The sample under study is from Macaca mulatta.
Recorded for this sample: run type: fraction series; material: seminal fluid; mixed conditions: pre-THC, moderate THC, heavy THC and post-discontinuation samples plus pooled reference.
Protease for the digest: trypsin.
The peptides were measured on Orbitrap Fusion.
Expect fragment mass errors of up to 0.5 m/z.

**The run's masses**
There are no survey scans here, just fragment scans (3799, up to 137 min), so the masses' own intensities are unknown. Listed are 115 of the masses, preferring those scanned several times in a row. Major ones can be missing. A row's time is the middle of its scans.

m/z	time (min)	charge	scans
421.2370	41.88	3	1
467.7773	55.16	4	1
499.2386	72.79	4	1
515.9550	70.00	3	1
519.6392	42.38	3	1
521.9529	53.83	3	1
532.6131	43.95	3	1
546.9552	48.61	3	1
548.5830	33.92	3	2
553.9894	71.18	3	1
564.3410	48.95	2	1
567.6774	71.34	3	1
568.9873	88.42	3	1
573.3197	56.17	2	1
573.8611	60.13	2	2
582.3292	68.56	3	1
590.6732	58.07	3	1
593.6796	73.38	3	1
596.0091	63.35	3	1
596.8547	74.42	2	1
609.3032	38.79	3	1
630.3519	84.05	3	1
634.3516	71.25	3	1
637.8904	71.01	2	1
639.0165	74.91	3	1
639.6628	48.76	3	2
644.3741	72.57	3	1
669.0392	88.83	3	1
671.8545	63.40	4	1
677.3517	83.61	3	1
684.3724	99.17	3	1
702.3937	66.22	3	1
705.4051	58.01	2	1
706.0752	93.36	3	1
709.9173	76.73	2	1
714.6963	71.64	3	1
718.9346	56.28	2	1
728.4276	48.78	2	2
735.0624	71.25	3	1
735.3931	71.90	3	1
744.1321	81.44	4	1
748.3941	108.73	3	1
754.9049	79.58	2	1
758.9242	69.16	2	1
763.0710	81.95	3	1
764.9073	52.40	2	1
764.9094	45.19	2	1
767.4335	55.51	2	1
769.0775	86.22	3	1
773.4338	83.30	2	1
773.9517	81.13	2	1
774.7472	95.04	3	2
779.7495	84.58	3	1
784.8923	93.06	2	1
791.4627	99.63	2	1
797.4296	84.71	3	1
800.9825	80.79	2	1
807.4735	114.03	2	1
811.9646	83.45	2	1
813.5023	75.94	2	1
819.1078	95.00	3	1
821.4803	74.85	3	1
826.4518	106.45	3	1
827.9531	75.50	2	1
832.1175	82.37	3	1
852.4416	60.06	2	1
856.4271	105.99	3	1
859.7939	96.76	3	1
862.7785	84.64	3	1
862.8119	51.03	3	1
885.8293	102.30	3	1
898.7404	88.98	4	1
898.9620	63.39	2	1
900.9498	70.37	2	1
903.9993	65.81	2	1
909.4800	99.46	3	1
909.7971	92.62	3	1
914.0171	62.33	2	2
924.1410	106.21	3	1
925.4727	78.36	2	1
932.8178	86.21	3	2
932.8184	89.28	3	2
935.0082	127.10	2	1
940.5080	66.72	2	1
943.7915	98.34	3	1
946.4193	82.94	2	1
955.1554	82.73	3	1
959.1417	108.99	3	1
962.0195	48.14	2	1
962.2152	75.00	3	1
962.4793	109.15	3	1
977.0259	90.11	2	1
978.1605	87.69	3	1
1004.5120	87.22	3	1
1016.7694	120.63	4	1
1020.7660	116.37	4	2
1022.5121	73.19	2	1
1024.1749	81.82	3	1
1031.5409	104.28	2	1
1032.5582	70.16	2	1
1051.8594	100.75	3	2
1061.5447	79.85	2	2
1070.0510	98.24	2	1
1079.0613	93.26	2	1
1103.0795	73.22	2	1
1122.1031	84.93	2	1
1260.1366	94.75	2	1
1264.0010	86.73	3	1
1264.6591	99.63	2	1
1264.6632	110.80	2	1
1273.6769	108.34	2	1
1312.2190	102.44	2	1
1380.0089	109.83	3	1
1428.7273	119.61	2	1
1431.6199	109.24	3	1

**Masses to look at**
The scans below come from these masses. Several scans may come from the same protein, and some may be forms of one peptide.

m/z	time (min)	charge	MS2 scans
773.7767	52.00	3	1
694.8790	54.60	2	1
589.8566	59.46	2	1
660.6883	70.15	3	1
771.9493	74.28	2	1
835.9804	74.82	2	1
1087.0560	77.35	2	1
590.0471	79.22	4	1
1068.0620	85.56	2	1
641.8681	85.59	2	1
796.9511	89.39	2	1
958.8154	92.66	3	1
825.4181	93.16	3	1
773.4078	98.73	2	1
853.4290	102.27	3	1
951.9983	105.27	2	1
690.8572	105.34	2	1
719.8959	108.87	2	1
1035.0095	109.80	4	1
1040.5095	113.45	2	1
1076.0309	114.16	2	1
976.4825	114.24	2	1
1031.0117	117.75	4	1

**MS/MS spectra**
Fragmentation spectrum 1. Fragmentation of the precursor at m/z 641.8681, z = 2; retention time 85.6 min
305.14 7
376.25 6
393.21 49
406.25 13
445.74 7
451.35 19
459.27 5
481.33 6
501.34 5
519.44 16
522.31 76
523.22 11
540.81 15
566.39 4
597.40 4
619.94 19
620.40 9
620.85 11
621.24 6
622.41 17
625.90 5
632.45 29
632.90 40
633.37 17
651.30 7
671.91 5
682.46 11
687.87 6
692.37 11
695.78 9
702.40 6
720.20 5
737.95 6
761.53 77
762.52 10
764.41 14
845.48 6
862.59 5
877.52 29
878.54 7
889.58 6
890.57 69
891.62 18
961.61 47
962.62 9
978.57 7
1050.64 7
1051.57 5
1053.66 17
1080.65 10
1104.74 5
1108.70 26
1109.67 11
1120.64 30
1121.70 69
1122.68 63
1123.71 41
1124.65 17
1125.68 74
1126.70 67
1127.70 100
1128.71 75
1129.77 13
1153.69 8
Assignments: {"393.21": "y3", "522.31": "y4", "651.30": "y5", "764.41": "y6", "877.52": "y7", "406.25": "b1", "519.44": "b2", "632.45": "b3", "761.53": "b4", "890.57": "b5", "961.61": "b6", "1108.70": "b7", "305.14": "y2-NH3", "376.25": "y3-NH3", "501.34": "b2-H2O", "862.59": "a5", "1080.65": "a7", "632.90": "precursor-H2O++", "523.22": "y4 M+1", "762.52": "b4 M+1", "878.54": "y7 M+1", "891.62": "b5 M+1", "962.62": "b6 M+1", "1109.67": "b7 M+1"}
Putative IDs:
#1 [TMTpro]-TLLEEAFR	99%

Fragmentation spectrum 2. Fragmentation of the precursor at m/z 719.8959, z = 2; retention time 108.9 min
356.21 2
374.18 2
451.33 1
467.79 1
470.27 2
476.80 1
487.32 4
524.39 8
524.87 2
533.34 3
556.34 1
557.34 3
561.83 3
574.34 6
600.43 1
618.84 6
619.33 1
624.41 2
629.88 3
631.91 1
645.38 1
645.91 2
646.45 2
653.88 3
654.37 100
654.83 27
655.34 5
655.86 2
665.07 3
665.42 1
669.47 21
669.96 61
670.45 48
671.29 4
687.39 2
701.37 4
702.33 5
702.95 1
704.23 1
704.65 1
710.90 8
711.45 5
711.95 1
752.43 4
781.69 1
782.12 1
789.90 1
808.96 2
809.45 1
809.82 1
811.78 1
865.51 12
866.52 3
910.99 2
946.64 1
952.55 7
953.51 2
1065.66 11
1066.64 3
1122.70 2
Assignments: {"487.32": "y5", "574.34": "y6", "752.43": "b4", "865.51": "b5", "952.55": "b6", "1065.66": "b7", "557.34": "y6-NH3", "669.47": "y7-H2O", "670.45": "y7-NH3", "710.90": "precursor-H2O++", "671.29": "y7-NH3 M+1", "866.52": "b5 M+1", "953.51": "b6 M+1", "1066.64": "b7 M+1"}
Putative IDs:
#1 [TMTpro]-DGFQLSLGNAL	99%

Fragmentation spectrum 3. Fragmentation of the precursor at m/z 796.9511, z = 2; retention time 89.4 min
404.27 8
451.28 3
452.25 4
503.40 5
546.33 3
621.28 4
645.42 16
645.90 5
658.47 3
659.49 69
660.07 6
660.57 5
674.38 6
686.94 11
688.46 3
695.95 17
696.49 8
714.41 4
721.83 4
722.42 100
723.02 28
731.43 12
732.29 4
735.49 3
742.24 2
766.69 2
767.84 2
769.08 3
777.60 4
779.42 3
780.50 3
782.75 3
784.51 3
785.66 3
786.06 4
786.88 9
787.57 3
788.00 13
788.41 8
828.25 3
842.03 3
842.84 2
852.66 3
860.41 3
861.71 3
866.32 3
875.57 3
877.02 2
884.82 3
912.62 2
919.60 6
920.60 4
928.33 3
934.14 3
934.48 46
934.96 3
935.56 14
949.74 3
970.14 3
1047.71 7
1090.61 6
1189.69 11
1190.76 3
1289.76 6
Assignments: {"546.33": "y6", "674.38": "y7", "934.48": "y9", "1090.61": "y11", "1189.69": "y12", "404.27": "b1", "503.40": "b2", "659.49": "b4", "919.60": "b6", "1047.71": "b7", "1289.76": "b10", "788.00": "precursor-H2O++", "920.60": "b6 M+1"}
Putative IDs:
#1 [TMTpro]-VVGVPYQGNATAL	99%

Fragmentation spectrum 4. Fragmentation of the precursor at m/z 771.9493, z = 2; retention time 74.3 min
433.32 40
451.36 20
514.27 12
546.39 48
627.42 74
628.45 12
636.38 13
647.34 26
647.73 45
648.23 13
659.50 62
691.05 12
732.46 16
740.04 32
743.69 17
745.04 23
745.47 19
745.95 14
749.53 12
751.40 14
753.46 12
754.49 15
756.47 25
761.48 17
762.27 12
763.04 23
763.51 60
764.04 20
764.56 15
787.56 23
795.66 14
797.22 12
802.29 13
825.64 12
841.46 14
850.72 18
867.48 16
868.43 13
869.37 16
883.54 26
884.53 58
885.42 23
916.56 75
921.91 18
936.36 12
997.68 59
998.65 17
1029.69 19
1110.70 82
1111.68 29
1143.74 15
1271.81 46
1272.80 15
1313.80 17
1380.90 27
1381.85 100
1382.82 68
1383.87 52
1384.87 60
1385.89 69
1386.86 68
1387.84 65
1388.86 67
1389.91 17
Assignments: {"514.27": "y4", "627.42": "y5", "756.47": "y6", "884.53": "y7", "997.68": "y8", "1110.70": "y9", "433.32": "b1", "546.39": "b2", "659.50": "b3", "787.56": "b4", "916.56": "b5", "1029.69": "b6", "1143.74": "b7", "1271.81": "b8", "867.48": "y7-NH3", "763.04": "precursor-H2O++", "628.45": "y5 M+1", "885.42": "y7 M+1", "998.65": "y8 M+1", "1111.68": "y9 M+1", "1272.80": "b8 M+1"}
Putative IDs:
#1 [TMTpro]-QLLQELNQPR	99%

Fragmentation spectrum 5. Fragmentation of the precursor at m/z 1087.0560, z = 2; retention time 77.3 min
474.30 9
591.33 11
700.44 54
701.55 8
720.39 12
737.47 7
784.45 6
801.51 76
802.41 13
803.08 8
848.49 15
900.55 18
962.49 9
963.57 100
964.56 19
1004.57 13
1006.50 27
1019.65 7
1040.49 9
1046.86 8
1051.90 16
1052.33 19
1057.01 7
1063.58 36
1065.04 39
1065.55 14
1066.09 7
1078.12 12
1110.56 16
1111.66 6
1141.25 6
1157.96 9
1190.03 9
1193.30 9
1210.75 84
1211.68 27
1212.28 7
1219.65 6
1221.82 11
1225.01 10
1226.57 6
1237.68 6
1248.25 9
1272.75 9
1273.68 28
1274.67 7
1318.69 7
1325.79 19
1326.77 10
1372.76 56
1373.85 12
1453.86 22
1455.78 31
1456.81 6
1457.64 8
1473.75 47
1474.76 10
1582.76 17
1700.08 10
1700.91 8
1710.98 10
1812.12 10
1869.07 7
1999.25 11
Assignments: {"474.30": "y4", "700.44": "y6", "801.51": "y7", "900.55": "y8", "1063.58": "y9", "1210.75": "y10", "1325.79": "y11", "1453.86": "y12", "1582.76": "y13", "1710.98": "y14", "1812.12": "y15", "591.33": "b3", "720.39": "b4", "848.49": "b5", "963.57": "b6", "1110.56": "b7", "1273.68": "b8", "1372.76": "b9", "1473.75": "b10", "784.45": "y7-NH3", "1455.78": "b10-H2O", "1078.12": "precursor-H2O++", "701.55": "y6 M+1", "802.41": "y7 M+1", "964.56": "b6 M+1", "1111.66": "b7 M+1", "1211.68": "y10 M+1", "1274.67": "b8 M+1", "1326.77": "y11 M+1", "1373.85": "b9 M+1", "1474.76": "b10 M+1"}
Putative IDs:
#1 [TMTpro]-GTQEQDFYVTPETVVR	99%

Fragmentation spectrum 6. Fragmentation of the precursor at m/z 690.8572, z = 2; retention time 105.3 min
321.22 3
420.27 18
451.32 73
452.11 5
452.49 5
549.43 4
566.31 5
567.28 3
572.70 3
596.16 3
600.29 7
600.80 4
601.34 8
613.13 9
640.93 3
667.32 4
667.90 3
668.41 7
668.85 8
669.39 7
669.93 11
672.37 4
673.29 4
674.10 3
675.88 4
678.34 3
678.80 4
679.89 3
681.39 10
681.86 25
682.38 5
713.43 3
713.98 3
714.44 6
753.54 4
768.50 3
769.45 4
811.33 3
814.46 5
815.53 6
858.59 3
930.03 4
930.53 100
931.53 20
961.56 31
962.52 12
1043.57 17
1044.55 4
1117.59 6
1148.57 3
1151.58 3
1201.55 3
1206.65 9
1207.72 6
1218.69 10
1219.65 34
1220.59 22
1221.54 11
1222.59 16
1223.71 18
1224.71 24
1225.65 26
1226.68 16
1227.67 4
Assignments: {"451.32": "y3", "566.31": "y4", "713.43": "y5", "814.46": "y6", "961.56": "y7", "420.27": "b1", "668.41": "b3", "815.53": "b4", "930.53": "b5", "1043.57": "b6", "1206.65": "b7", "321.22": "y2-NH3", "681.86": "precursor-H2O++", "931.53": "b5 M+1", "962.52": "y7 M+1", "1044.55": "b6 M+1", "1207.72": "b7 M+1"}
Putative IDs:
#1 [TMTpro]-DFTFDLYR	99%

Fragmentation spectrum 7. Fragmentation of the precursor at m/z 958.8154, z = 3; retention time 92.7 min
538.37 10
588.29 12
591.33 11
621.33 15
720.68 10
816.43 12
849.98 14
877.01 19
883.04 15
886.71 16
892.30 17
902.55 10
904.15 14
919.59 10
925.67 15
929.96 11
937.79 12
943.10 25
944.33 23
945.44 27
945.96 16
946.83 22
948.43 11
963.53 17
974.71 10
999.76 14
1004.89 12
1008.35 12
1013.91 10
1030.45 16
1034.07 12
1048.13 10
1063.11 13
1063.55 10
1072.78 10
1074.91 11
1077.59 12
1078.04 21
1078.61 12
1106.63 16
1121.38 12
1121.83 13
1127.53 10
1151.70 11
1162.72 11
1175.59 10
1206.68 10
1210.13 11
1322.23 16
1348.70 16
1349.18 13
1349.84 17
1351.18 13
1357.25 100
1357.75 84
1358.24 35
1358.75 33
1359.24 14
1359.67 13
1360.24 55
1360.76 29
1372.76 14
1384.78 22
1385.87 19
Against scan 5, the neutral mass is about 701.33 Da heavier. Recurring here: that scan's b3, b6 and b9. Shifted by that mass: that scan's y4 to 1175.59 (y10 here).
Assignments: {"621.33": "y5", "1175.59": "y10", "883.04": "y15++", "1206.68": "y20++", "591.33": "b3", "963.53": "b6", "1372.76": "b9", "1127.53": "b17++", "945.44": "b6-H2O", "1078.04": "y18++ or b16++"}
Putative IDs:
#1 [TMTpro]-GTQEQDFYVTPETVVRVPMMSR	99%

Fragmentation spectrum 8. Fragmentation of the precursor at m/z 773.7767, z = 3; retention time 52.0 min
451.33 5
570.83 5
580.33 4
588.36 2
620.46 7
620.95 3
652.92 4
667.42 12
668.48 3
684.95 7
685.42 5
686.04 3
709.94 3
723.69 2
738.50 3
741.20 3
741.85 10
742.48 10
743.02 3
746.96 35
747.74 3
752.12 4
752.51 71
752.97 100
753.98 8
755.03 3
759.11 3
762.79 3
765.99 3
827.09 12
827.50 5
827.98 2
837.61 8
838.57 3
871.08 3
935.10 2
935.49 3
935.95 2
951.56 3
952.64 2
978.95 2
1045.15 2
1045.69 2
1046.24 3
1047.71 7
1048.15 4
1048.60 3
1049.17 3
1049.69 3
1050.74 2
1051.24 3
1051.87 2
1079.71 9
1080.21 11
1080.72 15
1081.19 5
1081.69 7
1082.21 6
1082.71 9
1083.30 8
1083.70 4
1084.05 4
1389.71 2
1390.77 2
Assignments: {"451.33": "y1", "580.33": "y2", "667.42": "y3", "837.61": "y5", "951.56": "y6", "1080.72": "y7", "684.95": "b6++", "741.85": "b7++", "827.09": "b9++", "935.10": "b11++", "668.48": "y3 M+1", "838.57": "y5 M+1", "952.64": "y6 M+1"}
Putative IDs:
#1 [TMTpro]-K[TMTpro]M[Oxidation]QQVENGLSEK[TMTpro]	85%

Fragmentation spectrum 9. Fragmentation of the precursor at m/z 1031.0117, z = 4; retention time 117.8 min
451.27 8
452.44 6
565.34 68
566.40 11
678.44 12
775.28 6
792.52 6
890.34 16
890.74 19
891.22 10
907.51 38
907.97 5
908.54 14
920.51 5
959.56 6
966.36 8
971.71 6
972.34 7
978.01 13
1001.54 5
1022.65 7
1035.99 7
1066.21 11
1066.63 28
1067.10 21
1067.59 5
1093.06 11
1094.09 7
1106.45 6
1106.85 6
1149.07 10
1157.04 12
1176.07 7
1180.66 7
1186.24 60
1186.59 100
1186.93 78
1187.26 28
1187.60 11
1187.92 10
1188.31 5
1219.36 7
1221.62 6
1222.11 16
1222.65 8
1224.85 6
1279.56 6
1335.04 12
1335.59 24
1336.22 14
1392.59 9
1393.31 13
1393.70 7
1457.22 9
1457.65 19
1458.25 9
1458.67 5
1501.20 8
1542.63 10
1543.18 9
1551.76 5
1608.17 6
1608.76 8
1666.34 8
Assignments: {"451.27": "y1", "565.34": "y2", "678.44": "y3", "792.52": "y4", "907.51": "y5", "1022.65": "y23+++", "959.56": "b6", "920.51": "b13++", "978.01": "b14++", "1157.04": "b17++", "1221.62": "b18++", "1335.59": "b20++", "1392.59": "b21++", "1457.65": "b22++", "1501.20": "b23++", "1542.63": "b24-H2O++ or b24-NH3++", "566.40": "y2 M+1"}
Putative IDs:
#1 [TMTpro]-LIPSPFPEVWHTMDDNEENLDESTIDNLNK[TMTpro]	99%

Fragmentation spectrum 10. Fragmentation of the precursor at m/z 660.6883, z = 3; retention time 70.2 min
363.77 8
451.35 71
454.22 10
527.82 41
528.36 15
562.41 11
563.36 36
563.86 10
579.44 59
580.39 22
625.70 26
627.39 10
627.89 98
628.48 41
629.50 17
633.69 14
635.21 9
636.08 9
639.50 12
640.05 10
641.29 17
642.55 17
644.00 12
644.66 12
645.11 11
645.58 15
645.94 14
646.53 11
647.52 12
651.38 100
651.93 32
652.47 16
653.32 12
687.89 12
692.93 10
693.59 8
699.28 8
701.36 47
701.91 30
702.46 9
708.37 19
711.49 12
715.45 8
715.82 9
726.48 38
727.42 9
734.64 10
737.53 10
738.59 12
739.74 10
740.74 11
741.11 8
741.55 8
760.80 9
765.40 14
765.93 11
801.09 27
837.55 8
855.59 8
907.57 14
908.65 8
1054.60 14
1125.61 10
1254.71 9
Assignments: {"451.35": "y1", "579.44": "y2", "726.48": "y3", "363.77": "y3++", "855.59": "y4", "708.37": "b3", "907.57": "b5", "454.22": "b5++", "1054.60": "b6", "527.82": "b6++", "1125.61": "b7", "563.36": "b7++", "627.89": "b8++", "837.55": "y4-H2O", "562.41": "b2-H2O or y2-NH3", "701.36": "b9++ or y9++", "765.40": "b10++ or y10-H2O++", "1254.71": "b8 or y8-H2O", "727.42": "y3 M+1", "908.65": "b5 M+1"}
Putative IDs:
#1 [TMTpro]-QFQQAM[Oxidation]AEFQK[TMTpro]	99%

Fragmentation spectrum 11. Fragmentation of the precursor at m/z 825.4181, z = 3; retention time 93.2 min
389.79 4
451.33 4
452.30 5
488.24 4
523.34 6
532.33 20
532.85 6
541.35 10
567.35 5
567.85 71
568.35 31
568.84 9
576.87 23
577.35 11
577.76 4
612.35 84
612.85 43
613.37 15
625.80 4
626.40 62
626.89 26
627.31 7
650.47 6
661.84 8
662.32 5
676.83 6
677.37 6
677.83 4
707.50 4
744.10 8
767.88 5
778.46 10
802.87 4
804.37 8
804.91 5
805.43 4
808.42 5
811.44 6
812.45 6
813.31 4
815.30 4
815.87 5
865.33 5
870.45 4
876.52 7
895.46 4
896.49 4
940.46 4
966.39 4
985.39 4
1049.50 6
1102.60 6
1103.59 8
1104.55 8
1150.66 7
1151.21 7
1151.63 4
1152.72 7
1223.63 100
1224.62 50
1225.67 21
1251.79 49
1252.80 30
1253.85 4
Assignments: {"488.24": "y4", "895.46": "y7", "1223.63": "y10", "612.35": "y10++", "661.84": "y11++", "650.47": "b3", "707.50": "b4", "778.46": "b5", "541.35": "b8++", "1152.72": "b9", "576.87": "b9++", "1251.79": "b10", "626.40": "b10++", "1150.66": "b19++", "523.34": "a2", "1224.62": "y10 M+1", "1252.80": "b10 M+1"}
Putative IDs:
#1 [TMTpro]-VFVGATDSAVPC[Carbamidomethyl]AM[Oxidation]M[Oxidation]LELAR	90%

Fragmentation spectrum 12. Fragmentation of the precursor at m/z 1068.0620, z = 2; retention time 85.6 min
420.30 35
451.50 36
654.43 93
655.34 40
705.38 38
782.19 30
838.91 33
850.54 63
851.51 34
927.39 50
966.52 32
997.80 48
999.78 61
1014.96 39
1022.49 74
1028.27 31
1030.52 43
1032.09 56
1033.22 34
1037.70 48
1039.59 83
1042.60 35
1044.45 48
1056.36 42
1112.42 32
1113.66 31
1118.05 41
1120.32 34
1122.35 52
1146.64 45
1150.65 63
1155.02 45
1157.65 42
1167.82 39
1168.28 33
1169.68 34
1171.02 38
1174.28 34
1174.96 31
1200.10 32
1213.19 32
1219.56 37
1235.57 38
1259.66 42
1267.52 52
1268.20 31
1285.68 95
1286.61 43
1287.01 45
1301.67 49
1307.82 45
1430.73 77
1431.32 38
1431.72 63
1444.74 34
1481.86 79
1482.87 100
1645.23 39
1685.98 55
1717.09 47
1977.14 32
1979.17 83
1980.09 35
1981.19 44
Assignments: {"451.50": "y1", "850.54": "y6", "1022.49": "y8", "1169.68": "y9", "1481.86": "y12", "420.30": "b1", "654.43": "b3", "966.52": "b6", "1285.68": "b9", "655.34": "b3 M+1", "851.51": "y6 M+1", "1286.61": "b9 M+1"}
Putative IDs:
#1 [TMTpro]-DSFPTNFGDSAGALK[TMTpro]	99%

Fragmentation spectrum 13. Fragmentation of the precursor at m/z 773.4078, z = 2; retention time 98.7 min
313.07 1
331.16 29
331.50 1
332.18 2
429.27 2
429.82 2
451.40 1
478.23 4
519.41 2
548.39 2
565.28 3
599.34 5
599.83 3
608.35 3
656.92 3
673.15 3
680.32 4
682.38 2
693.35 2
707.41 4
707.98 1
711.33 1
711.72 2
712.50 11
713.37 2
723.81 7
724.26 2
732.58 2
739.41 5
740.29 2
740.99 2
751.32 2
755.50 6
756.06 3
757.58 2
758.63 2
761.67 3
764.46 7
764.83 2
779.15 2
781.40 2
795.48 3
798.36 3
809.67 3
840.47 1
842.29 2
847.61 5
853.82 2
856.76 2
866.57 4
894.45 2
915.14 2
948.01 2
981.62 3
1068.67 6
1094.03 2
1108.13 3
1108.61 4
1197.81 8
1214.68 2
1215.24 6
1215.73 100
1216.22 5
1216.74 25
Assignments: {"331.16": "y3", "478.23": "y4", "565.28": "y5", "680.32": "y6", "751.32": "y7", "519.41": "b2", "795.48": "b4", "866.57": "b5", "981.62": "b6", "1068.67": "b7", "1215.73": "b8", "1197.81": "b8-H2O", "764.46": "precursor-H2O++"}
Putative IDs:
#1 [TMTpro]-TLYLADSFPTN	99%

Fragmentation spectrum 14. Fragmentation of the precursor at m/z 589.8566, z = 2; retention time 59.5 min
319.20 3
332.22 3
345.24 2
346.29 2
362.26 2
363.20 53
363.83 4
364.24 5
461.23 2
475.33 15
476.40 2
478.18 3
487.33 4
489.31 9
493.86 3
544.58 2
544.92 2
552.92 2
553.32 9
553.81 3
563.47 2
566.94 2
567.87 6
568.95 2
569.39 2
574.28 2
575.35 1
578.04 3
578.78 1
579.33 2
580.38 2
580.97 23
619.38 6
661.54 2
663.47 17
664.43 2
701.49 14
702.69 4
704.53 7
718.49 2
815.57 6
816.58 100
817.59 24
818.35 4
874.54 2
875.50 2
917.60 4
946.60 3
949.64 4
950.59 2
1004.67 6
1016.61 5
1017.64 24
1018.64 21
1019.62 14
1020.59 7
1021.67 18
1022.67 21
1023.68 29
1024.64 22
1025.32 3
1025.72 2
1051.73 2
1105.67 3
Assignments: {"363.20": "y3", "478.18": "y4", "704.53": "y6", "362.26": "b1", "475.33": "b2", "701.49": "b4", "816.58": "b5", "917.60": "b6", "1004.67": "b7", "345.24": "y3-H2O", "461.23": "y4-NH3", "580.97": "precursor-H2O++", "476.40": "b2 M+1"}
Putative IDs:
#1 [TMTpro]-GILIDTSR	50%
#2 [TMTpro]-GLLLDTSR	50%

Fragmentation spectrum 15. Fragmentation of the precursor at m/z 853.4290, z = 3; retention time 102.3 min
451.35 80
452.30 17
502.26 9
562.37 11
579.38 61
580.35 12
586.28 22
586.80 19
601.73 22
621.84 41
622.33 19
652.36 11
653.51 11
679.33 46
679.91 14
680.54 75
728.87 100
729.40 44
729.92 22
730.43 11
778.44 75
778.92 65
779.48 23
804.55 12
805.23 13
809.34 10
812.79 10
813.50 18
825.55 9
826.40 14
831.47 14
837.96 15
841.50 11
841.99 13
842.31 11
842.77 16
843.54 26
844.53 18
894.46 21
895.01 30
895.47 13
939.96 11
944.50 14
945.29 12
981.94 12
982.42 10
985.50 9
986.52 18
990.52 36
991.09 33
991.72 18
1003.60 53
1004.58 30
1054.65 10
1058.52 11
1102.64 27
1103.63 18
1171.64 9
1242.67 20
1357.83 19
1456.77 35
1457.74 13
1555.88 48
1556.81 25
Assignments: {"451.35": "y1", "579.38": "y2", "680.54": "y3", "843.54": "y4", "1003.60": "y5", "1102.64": "y6", "652.36": "b3", "1058.52": "b6", "1171.64": "b7", "1242.67": "b8", "621.84": "b8++", "1357.83": "b9", "679.33": "b9++", "1456.77": "b10", "728.87": "b10++", "1555.88": "b11", "778.44": "b11++", "939.96": "b13++", "990.52": "b14++", "1054.65": "b15++", "562.37": "y2-NH3", "825.55": "y4-H2O", "986.52": "y5-NH3", "452.30": "y1 M+1", "580.35": "y2 M+1", "1004.58": "y5 M+1", "1103.63": "y6 M+1", "1457.74": "b10 M+1", "1556.81": "b11 M+1"}
Putative IDs:
#1 [TMTpro]-TMDYQDLADVVC[Carbamidomethyl]YTQK[TMTpro]	99%

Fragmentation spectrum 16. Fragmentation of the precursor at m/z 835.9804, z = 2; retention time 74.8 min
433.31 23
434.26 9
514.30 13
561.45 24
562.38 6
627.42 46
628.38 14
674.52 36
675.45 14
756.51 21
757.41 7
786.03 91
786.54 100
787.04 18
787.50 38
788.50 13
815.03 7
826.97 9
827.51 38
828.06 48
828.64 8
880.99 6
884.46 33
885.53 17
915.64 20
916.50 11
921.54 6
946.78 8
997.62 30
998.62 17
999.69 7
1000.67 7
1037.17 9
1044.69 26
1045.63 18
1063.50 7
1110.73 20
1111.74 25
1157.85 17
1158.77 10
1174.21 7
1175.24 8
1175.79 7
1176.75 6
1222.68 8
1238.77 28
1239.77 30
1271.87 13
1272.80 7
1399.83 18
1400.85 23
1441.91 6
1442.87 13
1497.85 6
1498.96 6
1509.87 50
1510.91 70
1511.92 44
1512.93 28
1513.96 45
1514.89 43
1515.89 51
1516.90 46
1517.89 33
Against scan 4, the neutral mass is about 128.06 Da heavier. The peaks in common include scan 4's b1, y4, y5, y6, y7, y8 and y9. Shifted by that mass: scan 4's b2 to 674.52 (b3 here), b4 to 915.64 (b5 here), b5 to 1044.69 (b6 here), b6 to 1157.85 (b7 here), b7 to 1271.87 (b8 here).
Assignments: {"514.30": "y4", "627.42": "y5", "756.51": "y6", "884.46": "y7", "997.62": "y8", "1110.73": "y9", "1238.77": "y10", "433.31": "b1", "561.45": "b2", "674.52": "b3", "915.64": "b5", "1044.69": "b6", "1157.85": "b7", "1271.87": "b8", "1399.83": "b9", "826.97": "precursor-H2O++", "434.26": "b1 M+1", "562.38": "b2 M+1", "628.38": "y5 M+1", "675.45": "b3 M+1", "757.41": "y6 M+1", "885.53": "y7 M+1", "916.50": "b5 M+1", "998.62": "y8 M+1", "1045.63": "b6 M+1", "1158.77": "b7 M+1", "1272.80": "b8 M+1"}
Putative IDs:
#1 [TMTpro]-QQLLQELNQPR	99%

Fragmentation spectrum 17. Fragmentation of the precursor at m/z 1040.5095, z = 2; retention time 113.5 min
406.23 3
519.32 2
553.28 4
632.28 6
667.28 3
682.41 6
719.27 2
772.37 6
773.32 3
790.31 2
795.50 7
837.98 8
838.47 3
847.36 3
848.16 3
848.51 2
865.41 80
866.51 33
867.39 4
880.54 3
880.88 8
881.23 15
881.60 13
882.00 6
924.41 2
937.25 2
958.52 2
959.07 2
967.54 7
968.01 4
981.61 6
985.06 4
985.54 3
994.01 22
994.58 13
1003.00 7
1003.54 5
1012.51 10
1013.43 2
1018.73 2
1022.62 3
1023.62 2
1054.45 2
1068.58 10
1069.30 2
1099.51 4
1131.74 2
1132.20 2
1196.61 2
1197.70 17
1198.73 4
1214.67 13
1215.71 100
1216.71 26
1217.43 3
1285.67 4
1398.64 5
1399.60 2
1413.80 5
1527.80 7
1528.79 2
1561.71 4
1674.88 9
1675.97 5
Compared with scan 13, this peptide measures about 534.20 Da heavier. The peaks in common include scan 13's b2, b4, b6, b7 and b8. Moved by the same mass: scan 13's y3 to 865.41 (y9 here), y4 to 1012.51 (y10 here), y5 to 1099.51 (y11 here), y6 to 1214.67 (y12 here), y7 to 1285.67 (y13 here).
Assignments: {"553.28": "y6", "667.28": "y7", "865.41": "y9", "1012.51": "y10", "1099.51": "y11", "1214.67": "y12", "1285.67": "y13", "1398.64": "y14", "1561.71": "y15", "519.32": "b2", "682.41": "b3", "795.50": "b4", "981.61": "b6", "1068.58": "b7", "1215.71": "b8", "1413.80": "b10", "1527.80": "b11", "847.36": "y9-H2O", "1196.61": "y12-H2O", "1197.70": "b8-H2O", "838.47": "a5", "1674.88": "b12 or y16", "1013.43": "y10 M+1", "1198.73": "b8-H2O M+1", "1216.71": "b8 M+1", "1399.60": "y14 M+1", "1528.79": "b11 M+1"}
Putative IDs:
#1 [TMTpro]-TLYLADSFPTNFGDSAG	98%

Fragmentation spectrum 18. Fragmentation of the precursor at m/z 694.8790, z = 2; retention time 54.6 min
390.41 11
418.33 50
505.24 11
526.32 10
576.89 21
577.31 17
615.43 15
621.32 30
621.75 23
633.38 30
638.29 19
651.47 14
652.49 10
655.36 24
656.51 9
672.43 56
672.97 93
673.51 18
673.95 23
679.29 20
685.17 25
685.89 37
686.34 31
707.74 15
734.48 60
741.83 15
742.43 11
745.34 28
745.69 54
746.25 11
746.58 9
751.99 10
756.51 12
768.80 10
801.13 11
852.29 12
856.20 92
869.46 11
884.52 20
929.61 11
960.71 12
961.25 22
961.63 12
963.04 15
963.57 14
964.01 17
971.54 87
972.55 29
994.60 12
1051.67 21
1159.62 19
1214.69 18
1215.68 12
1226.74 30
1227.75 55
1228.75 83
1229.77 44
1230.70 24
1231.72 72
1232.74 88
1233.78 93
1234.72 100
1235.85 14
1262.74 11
Assignments: {"655.36": "y5", "756.51": "y6", "884.52": "y7", "971.54": "y8", "418.33": "b1", "505.24": "b2", "633.38": "b3", "734.48": "b4", "994.60": "b6", "1051.67": "b7", "1214.69": "b8", "638.29": "y5-NH3", "615.43": "b3-H2O", "390.41": "a1", "685.89": "precursor-H2O++", "656.51": "y5 M+1", "972.55": "y8 M+1", "1215.68": "b8 M+1"}
Putative IDs:
#1 [TMTpro]-LSQTPYGYR	99%

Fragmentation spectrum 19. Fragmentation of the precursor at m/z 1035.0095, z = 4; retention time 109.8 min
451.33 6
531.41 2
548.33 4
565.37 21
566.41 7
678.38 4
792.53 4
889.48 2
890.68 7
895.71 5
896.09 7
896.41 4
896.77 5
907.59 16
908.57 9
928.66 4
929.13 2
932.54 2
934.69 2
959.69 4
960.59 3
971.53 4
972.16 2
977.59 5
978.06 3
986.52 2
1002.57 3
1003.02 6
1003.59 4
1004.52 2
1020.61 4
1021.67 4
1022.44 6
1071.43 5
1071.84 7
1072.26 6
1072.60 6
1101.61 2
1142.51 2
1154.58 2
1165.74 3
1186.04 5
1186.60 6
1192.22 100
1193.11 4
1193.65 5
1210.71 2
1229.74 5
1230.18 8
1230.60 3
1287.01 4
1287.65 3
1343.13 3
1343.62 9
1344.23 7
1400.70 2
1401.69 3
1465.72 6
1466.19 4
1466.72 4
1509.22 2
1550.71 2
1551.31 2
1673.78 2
Relative to scan 9, this peptide measures about 15.99 Da heavier. The peaks in common include that scan's b6, y1, y2, y3, y4 and y5. Moved by the same mass, divided by the ion's charge: that scan's b18++ to 1229.74, b20++ to 1343.62, b21++ to 1400.70.
Assignments: {"451.33": "y1", "565.37": "y2", "678.38": "y3", "792.53": "y4", "907.59": "y5", "1020.61": "y6", "531.41": "b2", "959.69": "b6", "1229.74": "b18++", "1343.62": "b20++", "1400.70": "b21++", "548.33": "y2-NH3", "1002.57": "y6-H2O", "1003.59": "y6-NH3", "566.41": "y2 M+1", "908.57": "y5 M+1", "1004.52": "y6-NH3 M+1"}
Putative IDs:
#1 [TMTpro]-LIPSPFPEVWHTM[Oxidation]DDNEENLDESTIDNLNK[TMTpro]	98%

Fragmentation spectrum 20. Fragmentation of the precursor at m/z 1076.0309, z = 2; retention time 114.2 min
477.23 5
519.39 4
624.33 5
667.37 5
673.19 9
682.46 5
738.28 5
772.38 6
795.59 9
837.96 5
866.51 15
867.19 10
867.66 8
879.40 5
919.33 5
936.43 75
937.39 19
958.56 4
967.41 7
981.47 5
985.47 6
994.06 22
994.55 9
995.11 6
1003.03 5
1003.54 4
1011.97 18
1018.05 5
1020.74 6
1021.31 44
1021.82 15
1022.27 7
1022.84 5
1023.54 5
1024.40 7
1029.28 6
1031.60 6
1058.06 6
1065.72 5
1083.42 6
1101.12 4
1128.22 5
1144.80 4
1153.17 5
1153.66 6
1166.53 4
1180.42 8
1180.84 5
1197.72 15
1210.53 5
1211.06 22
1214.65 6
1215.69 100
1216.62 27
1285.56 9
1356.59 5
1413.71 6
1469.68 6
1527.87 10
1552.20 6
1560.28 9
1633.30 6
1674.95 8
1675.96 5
Against scan 17, this peptide measures about 71.04 Da heavier. Recurring here: scan 17's b2, b3, b4, b6, b8, b10 and b11. Shifted by that mass: scan 17's y6 to 624.33 (y7 here), y7 to 738.28 (y8 here), y9 to 936.43 (y10 here), y10 to 1083.42 (y11 here), y12 to 1285.56 (y13 here).
Assignments: {"477.23": "y6", "624.33": "y7", "738.28": "y8", "936.43": "y10", "1083.42": "y11", "1285.56": "y13", "1356.59": "y14", "1469.68": "y15", "519.39": "b2", "682.46": "b3", "795.59": "b4", "866.51": "b5", "981.47": "b6", "1215.69": "b8", "1413.71": "b10", "1527.87": "b11", "1674.95": "b12", "919.33": "y10-NH3", "1197.72": "b8-H2O", "937.39": "y10 M+1", "1216.62": "b8 M+1", "1675.96": "b12 M+1"}
Putative IDs:
#1 [TMTpro]-TLYLADSFPTNFGDSAGA	99%

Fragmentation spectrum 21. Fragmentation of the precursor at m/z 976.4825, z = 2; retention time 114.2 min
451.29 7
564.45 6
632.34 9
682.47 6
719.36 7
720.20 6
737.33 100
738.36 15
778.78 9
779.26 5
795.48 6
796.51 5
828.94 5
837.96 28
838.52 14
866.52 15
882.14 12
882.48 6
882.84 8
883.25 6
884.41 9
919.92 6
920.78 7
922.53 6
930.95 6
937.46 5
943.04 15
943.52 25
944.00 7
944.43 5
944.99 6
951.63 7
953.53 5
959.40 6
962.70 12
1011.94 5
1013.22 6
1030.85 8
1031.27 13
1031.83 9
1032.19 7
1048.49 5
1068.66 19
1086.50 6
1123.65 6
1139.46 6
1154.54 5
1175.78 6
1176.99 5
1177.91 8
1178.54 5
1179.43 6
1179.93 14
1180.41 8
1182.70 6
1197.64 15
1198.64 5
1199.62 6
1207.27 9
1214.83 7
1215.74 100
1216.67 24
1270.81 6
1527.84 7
Compared with scan 17, this peptide measures about 128.05 Da lighter. Shared peaks include scan 17's b3, b4, b7, b8 and b11. Moved by the same mass: scan 17's y9 to 737.33 (y7 here), y10 to 884.41 (y8 here), y12 to 1086.50 (y10 here).
Assignments: {"737.33": "y7", "884.41": "y8", "1086.50": "y10", "682.47": "b3", "795.48": "b4", "866.52": "b5", "1068.66": "b7", "1215.74": "b8", "1527.84": "b11", "719.36": "y7-H2O", "1139.46": "y11-H2O", "1197.64": "b8-H2O", "838.52": "a5", "738.36": "y7 M+1", "1198.64": "b8-H2O M+1", "1216.67": "b8 M+1"}
Putative IDs:
#1 [TMTpro]-TLYLADSFPTNFGDS	90%

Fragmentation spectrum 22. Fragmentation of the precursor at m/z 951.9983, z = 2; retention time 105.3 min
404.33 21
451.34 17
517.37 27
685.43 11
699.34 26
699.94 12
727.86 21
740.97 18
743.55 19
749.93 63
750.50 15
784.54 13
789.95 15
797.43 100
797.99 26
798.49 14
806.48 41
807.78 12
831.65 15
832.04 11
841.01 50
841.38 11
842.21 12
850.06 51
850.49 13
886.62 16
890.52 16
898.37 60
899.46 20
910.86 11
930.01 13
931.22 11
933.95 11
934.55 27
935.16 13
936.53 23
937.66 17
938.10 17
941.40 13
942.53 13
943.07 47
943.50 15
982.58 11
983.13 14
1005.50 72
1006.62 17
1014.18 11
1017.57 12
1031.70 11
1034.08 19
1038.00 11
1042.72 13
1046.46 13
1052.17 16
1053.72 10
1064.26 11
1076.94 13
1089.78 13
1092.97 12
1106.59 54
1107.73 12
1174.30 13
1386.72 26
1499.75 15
Assignments: {"797.43": "y7", "898.37": "y8", "1386.72": "y12", "1499.75": "y13", "404.33": "b1", "517.37": "b2", "743.55": "b4", "890.52": "b5", "1005.50": "b6", "1106.59": "b7", "749.93": "b11++", "806.48": "b12++", "850.06": "b13++", "943.07": "precursor-H2O++", "899.46": "y8 M+1", "1006.62": "b6 M+1", "1107.73": "b7 M+1"}
Putative IDs:
#1 [TMTpro]-VLPEFDTPGHTLSW	99%

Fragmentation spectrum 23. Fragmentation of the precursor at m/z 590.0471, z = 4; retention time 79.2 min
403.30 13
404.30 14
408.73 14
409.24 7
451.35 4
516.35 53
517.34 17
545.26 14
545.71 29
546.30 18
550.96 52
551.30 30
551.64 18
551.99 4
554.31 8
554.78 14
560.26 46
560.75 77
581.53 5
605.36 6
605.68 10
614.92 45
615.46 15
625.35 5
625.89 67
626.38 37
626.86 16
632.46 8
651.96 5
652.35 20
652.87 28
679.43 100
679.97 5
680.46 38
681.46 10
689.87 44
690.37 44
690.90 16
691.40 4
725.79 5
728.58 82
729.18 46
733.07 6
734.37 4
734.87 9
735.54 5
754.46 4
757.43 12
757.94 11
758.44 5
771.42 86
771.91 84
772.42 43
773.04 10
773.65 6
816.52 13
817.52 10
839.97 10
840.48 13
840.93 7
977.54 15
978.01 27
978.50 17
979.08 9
Assignments: {"403.30": "y3", "516.35": "y4", "679.43": "y5", "816.52": "y6", "554.31": "y8++", "451.35": "y10+++", "754.46": "y11++", "977.54": "y15++", "404.30": "b1", "632.46": "b3", "625.89": "b8++", "689.87": "b9++", "771.42": "b10++", "839.97": "b11++", "614.92": "b12+++", "728.58": "b15+++", "652.35": "y15+++ or b13+++", "517.34": "y4 M+1"}
Putative IDs:
#1 [TMTpro]-VPMMSREDQYHYLLDR	99%

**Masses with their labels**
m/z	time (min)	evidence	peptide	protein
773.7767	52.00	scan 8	[TMTpro]-K[TMTpro]M[Oxidation]QQVENGLSEK[TMTpro]	SERPINA5
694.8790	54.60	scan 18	[TMTpro]-LSQTPYGYR	QPCT
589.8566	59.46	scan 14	[TMTpro]-GILIDTSR (I or L uncertain)	HEXB
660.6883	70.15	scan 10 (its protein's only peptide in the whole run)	[TMTpro]-QFQQAM[Oxidation]AEFQK[TMTpro]	TSPAN8 (rests on one peptide)
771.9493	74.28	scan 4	[TMTpro]-QLLQELNQPR	SERPINA5
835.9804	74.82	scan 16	[TMTpro]-QQLLQELNQPR	SERPINA5
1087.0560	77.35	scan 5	[TMTpro]-GTQEQDFYVTPETVVR	SERPINA5
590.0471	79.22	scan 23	[TMTpro]-VPMMSREDQYHYLLDR	SERPINA5
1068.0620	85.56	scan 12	[TMTpro]-DSFPTNFGDSAGALK[TMTpro]	SERPINA5
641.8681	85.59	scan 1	[TMTpro]-TLLEEAFR	HEXB
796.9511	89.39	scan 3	[TMTpro]-VVGVPYQGNATAL	SERPINA5
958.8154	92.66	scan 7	[TMTpro]-GTQEQDFYVTPETVVRVPMMSR	SERPINA5
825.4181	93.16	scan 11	[TMTpro]-VFVGATDSAVPC[Carbamidomethyl]AM[Oxidation]M[Oxidation]LELAR	QPCT
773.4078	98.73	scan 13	[TMTpro]-TLYLADSFPTN	SERPINA5
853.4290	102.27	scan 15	[TMTpro]-TMDYQDLADVVC[Carbamidomethyl]YTQK[TMTpro]	CFI
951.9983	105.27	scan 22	[TMTpro]-VLPEFDTPGHTLSW	HEXB
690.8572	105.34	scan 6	[TMTpro]-DFTFDLYR	SERPINA5
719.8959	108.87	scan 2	[TMTpro]-DGFQLSLGNAL	SERPINA5
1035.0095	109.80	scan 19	[TMTpro]-LIPSPFPEVWHTM[Oxidation]DDNEENLDESTIDNLNK[TMTpro]	QPCT
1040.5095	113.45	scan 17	[TMTpro]-TLYLADSFPTNFGDSAG	SERPINA5
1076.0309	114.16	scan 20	[TMTpro]-TLYLADSFPTNFGDSAGA	SERPINA5
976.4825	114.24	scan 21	[TMTpro]-TLYLADSFPTNFGDS	SERPINA5
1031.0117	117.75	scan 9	[TMTpro]-LIPSPFPEVWHTMDDNEENLDESTIDNLNK[TMTpro]	QPCT

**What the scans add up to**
- Scans 1, 14 and 22: 3 peptides of Beta-hexosaminidase (HEXB, A0A5F7ZGX4). These scans cover residues 92-99, 205-212 and 286-299 of its 557 residues.
- Scans 2, 3, 4, 5, 6, 7, 8, 12, 13, 16, 17, 20, 21 and 23: 14 peptides of Serpin family A member 5 (SERPINA5, A0A5F8AF89). These scans cover residues 150-157, 215-236, 254-273, 320-351, 357-369 and 377-388 of its 1039 residues.
- Scans 9, 11, 18 and 19: 3 peptides of Glutaminyl-peptide cyclotransferase (QPCT, G7N9U7). These scans cover residues 110-118, 153-172 and 320-349 of its 361 residues.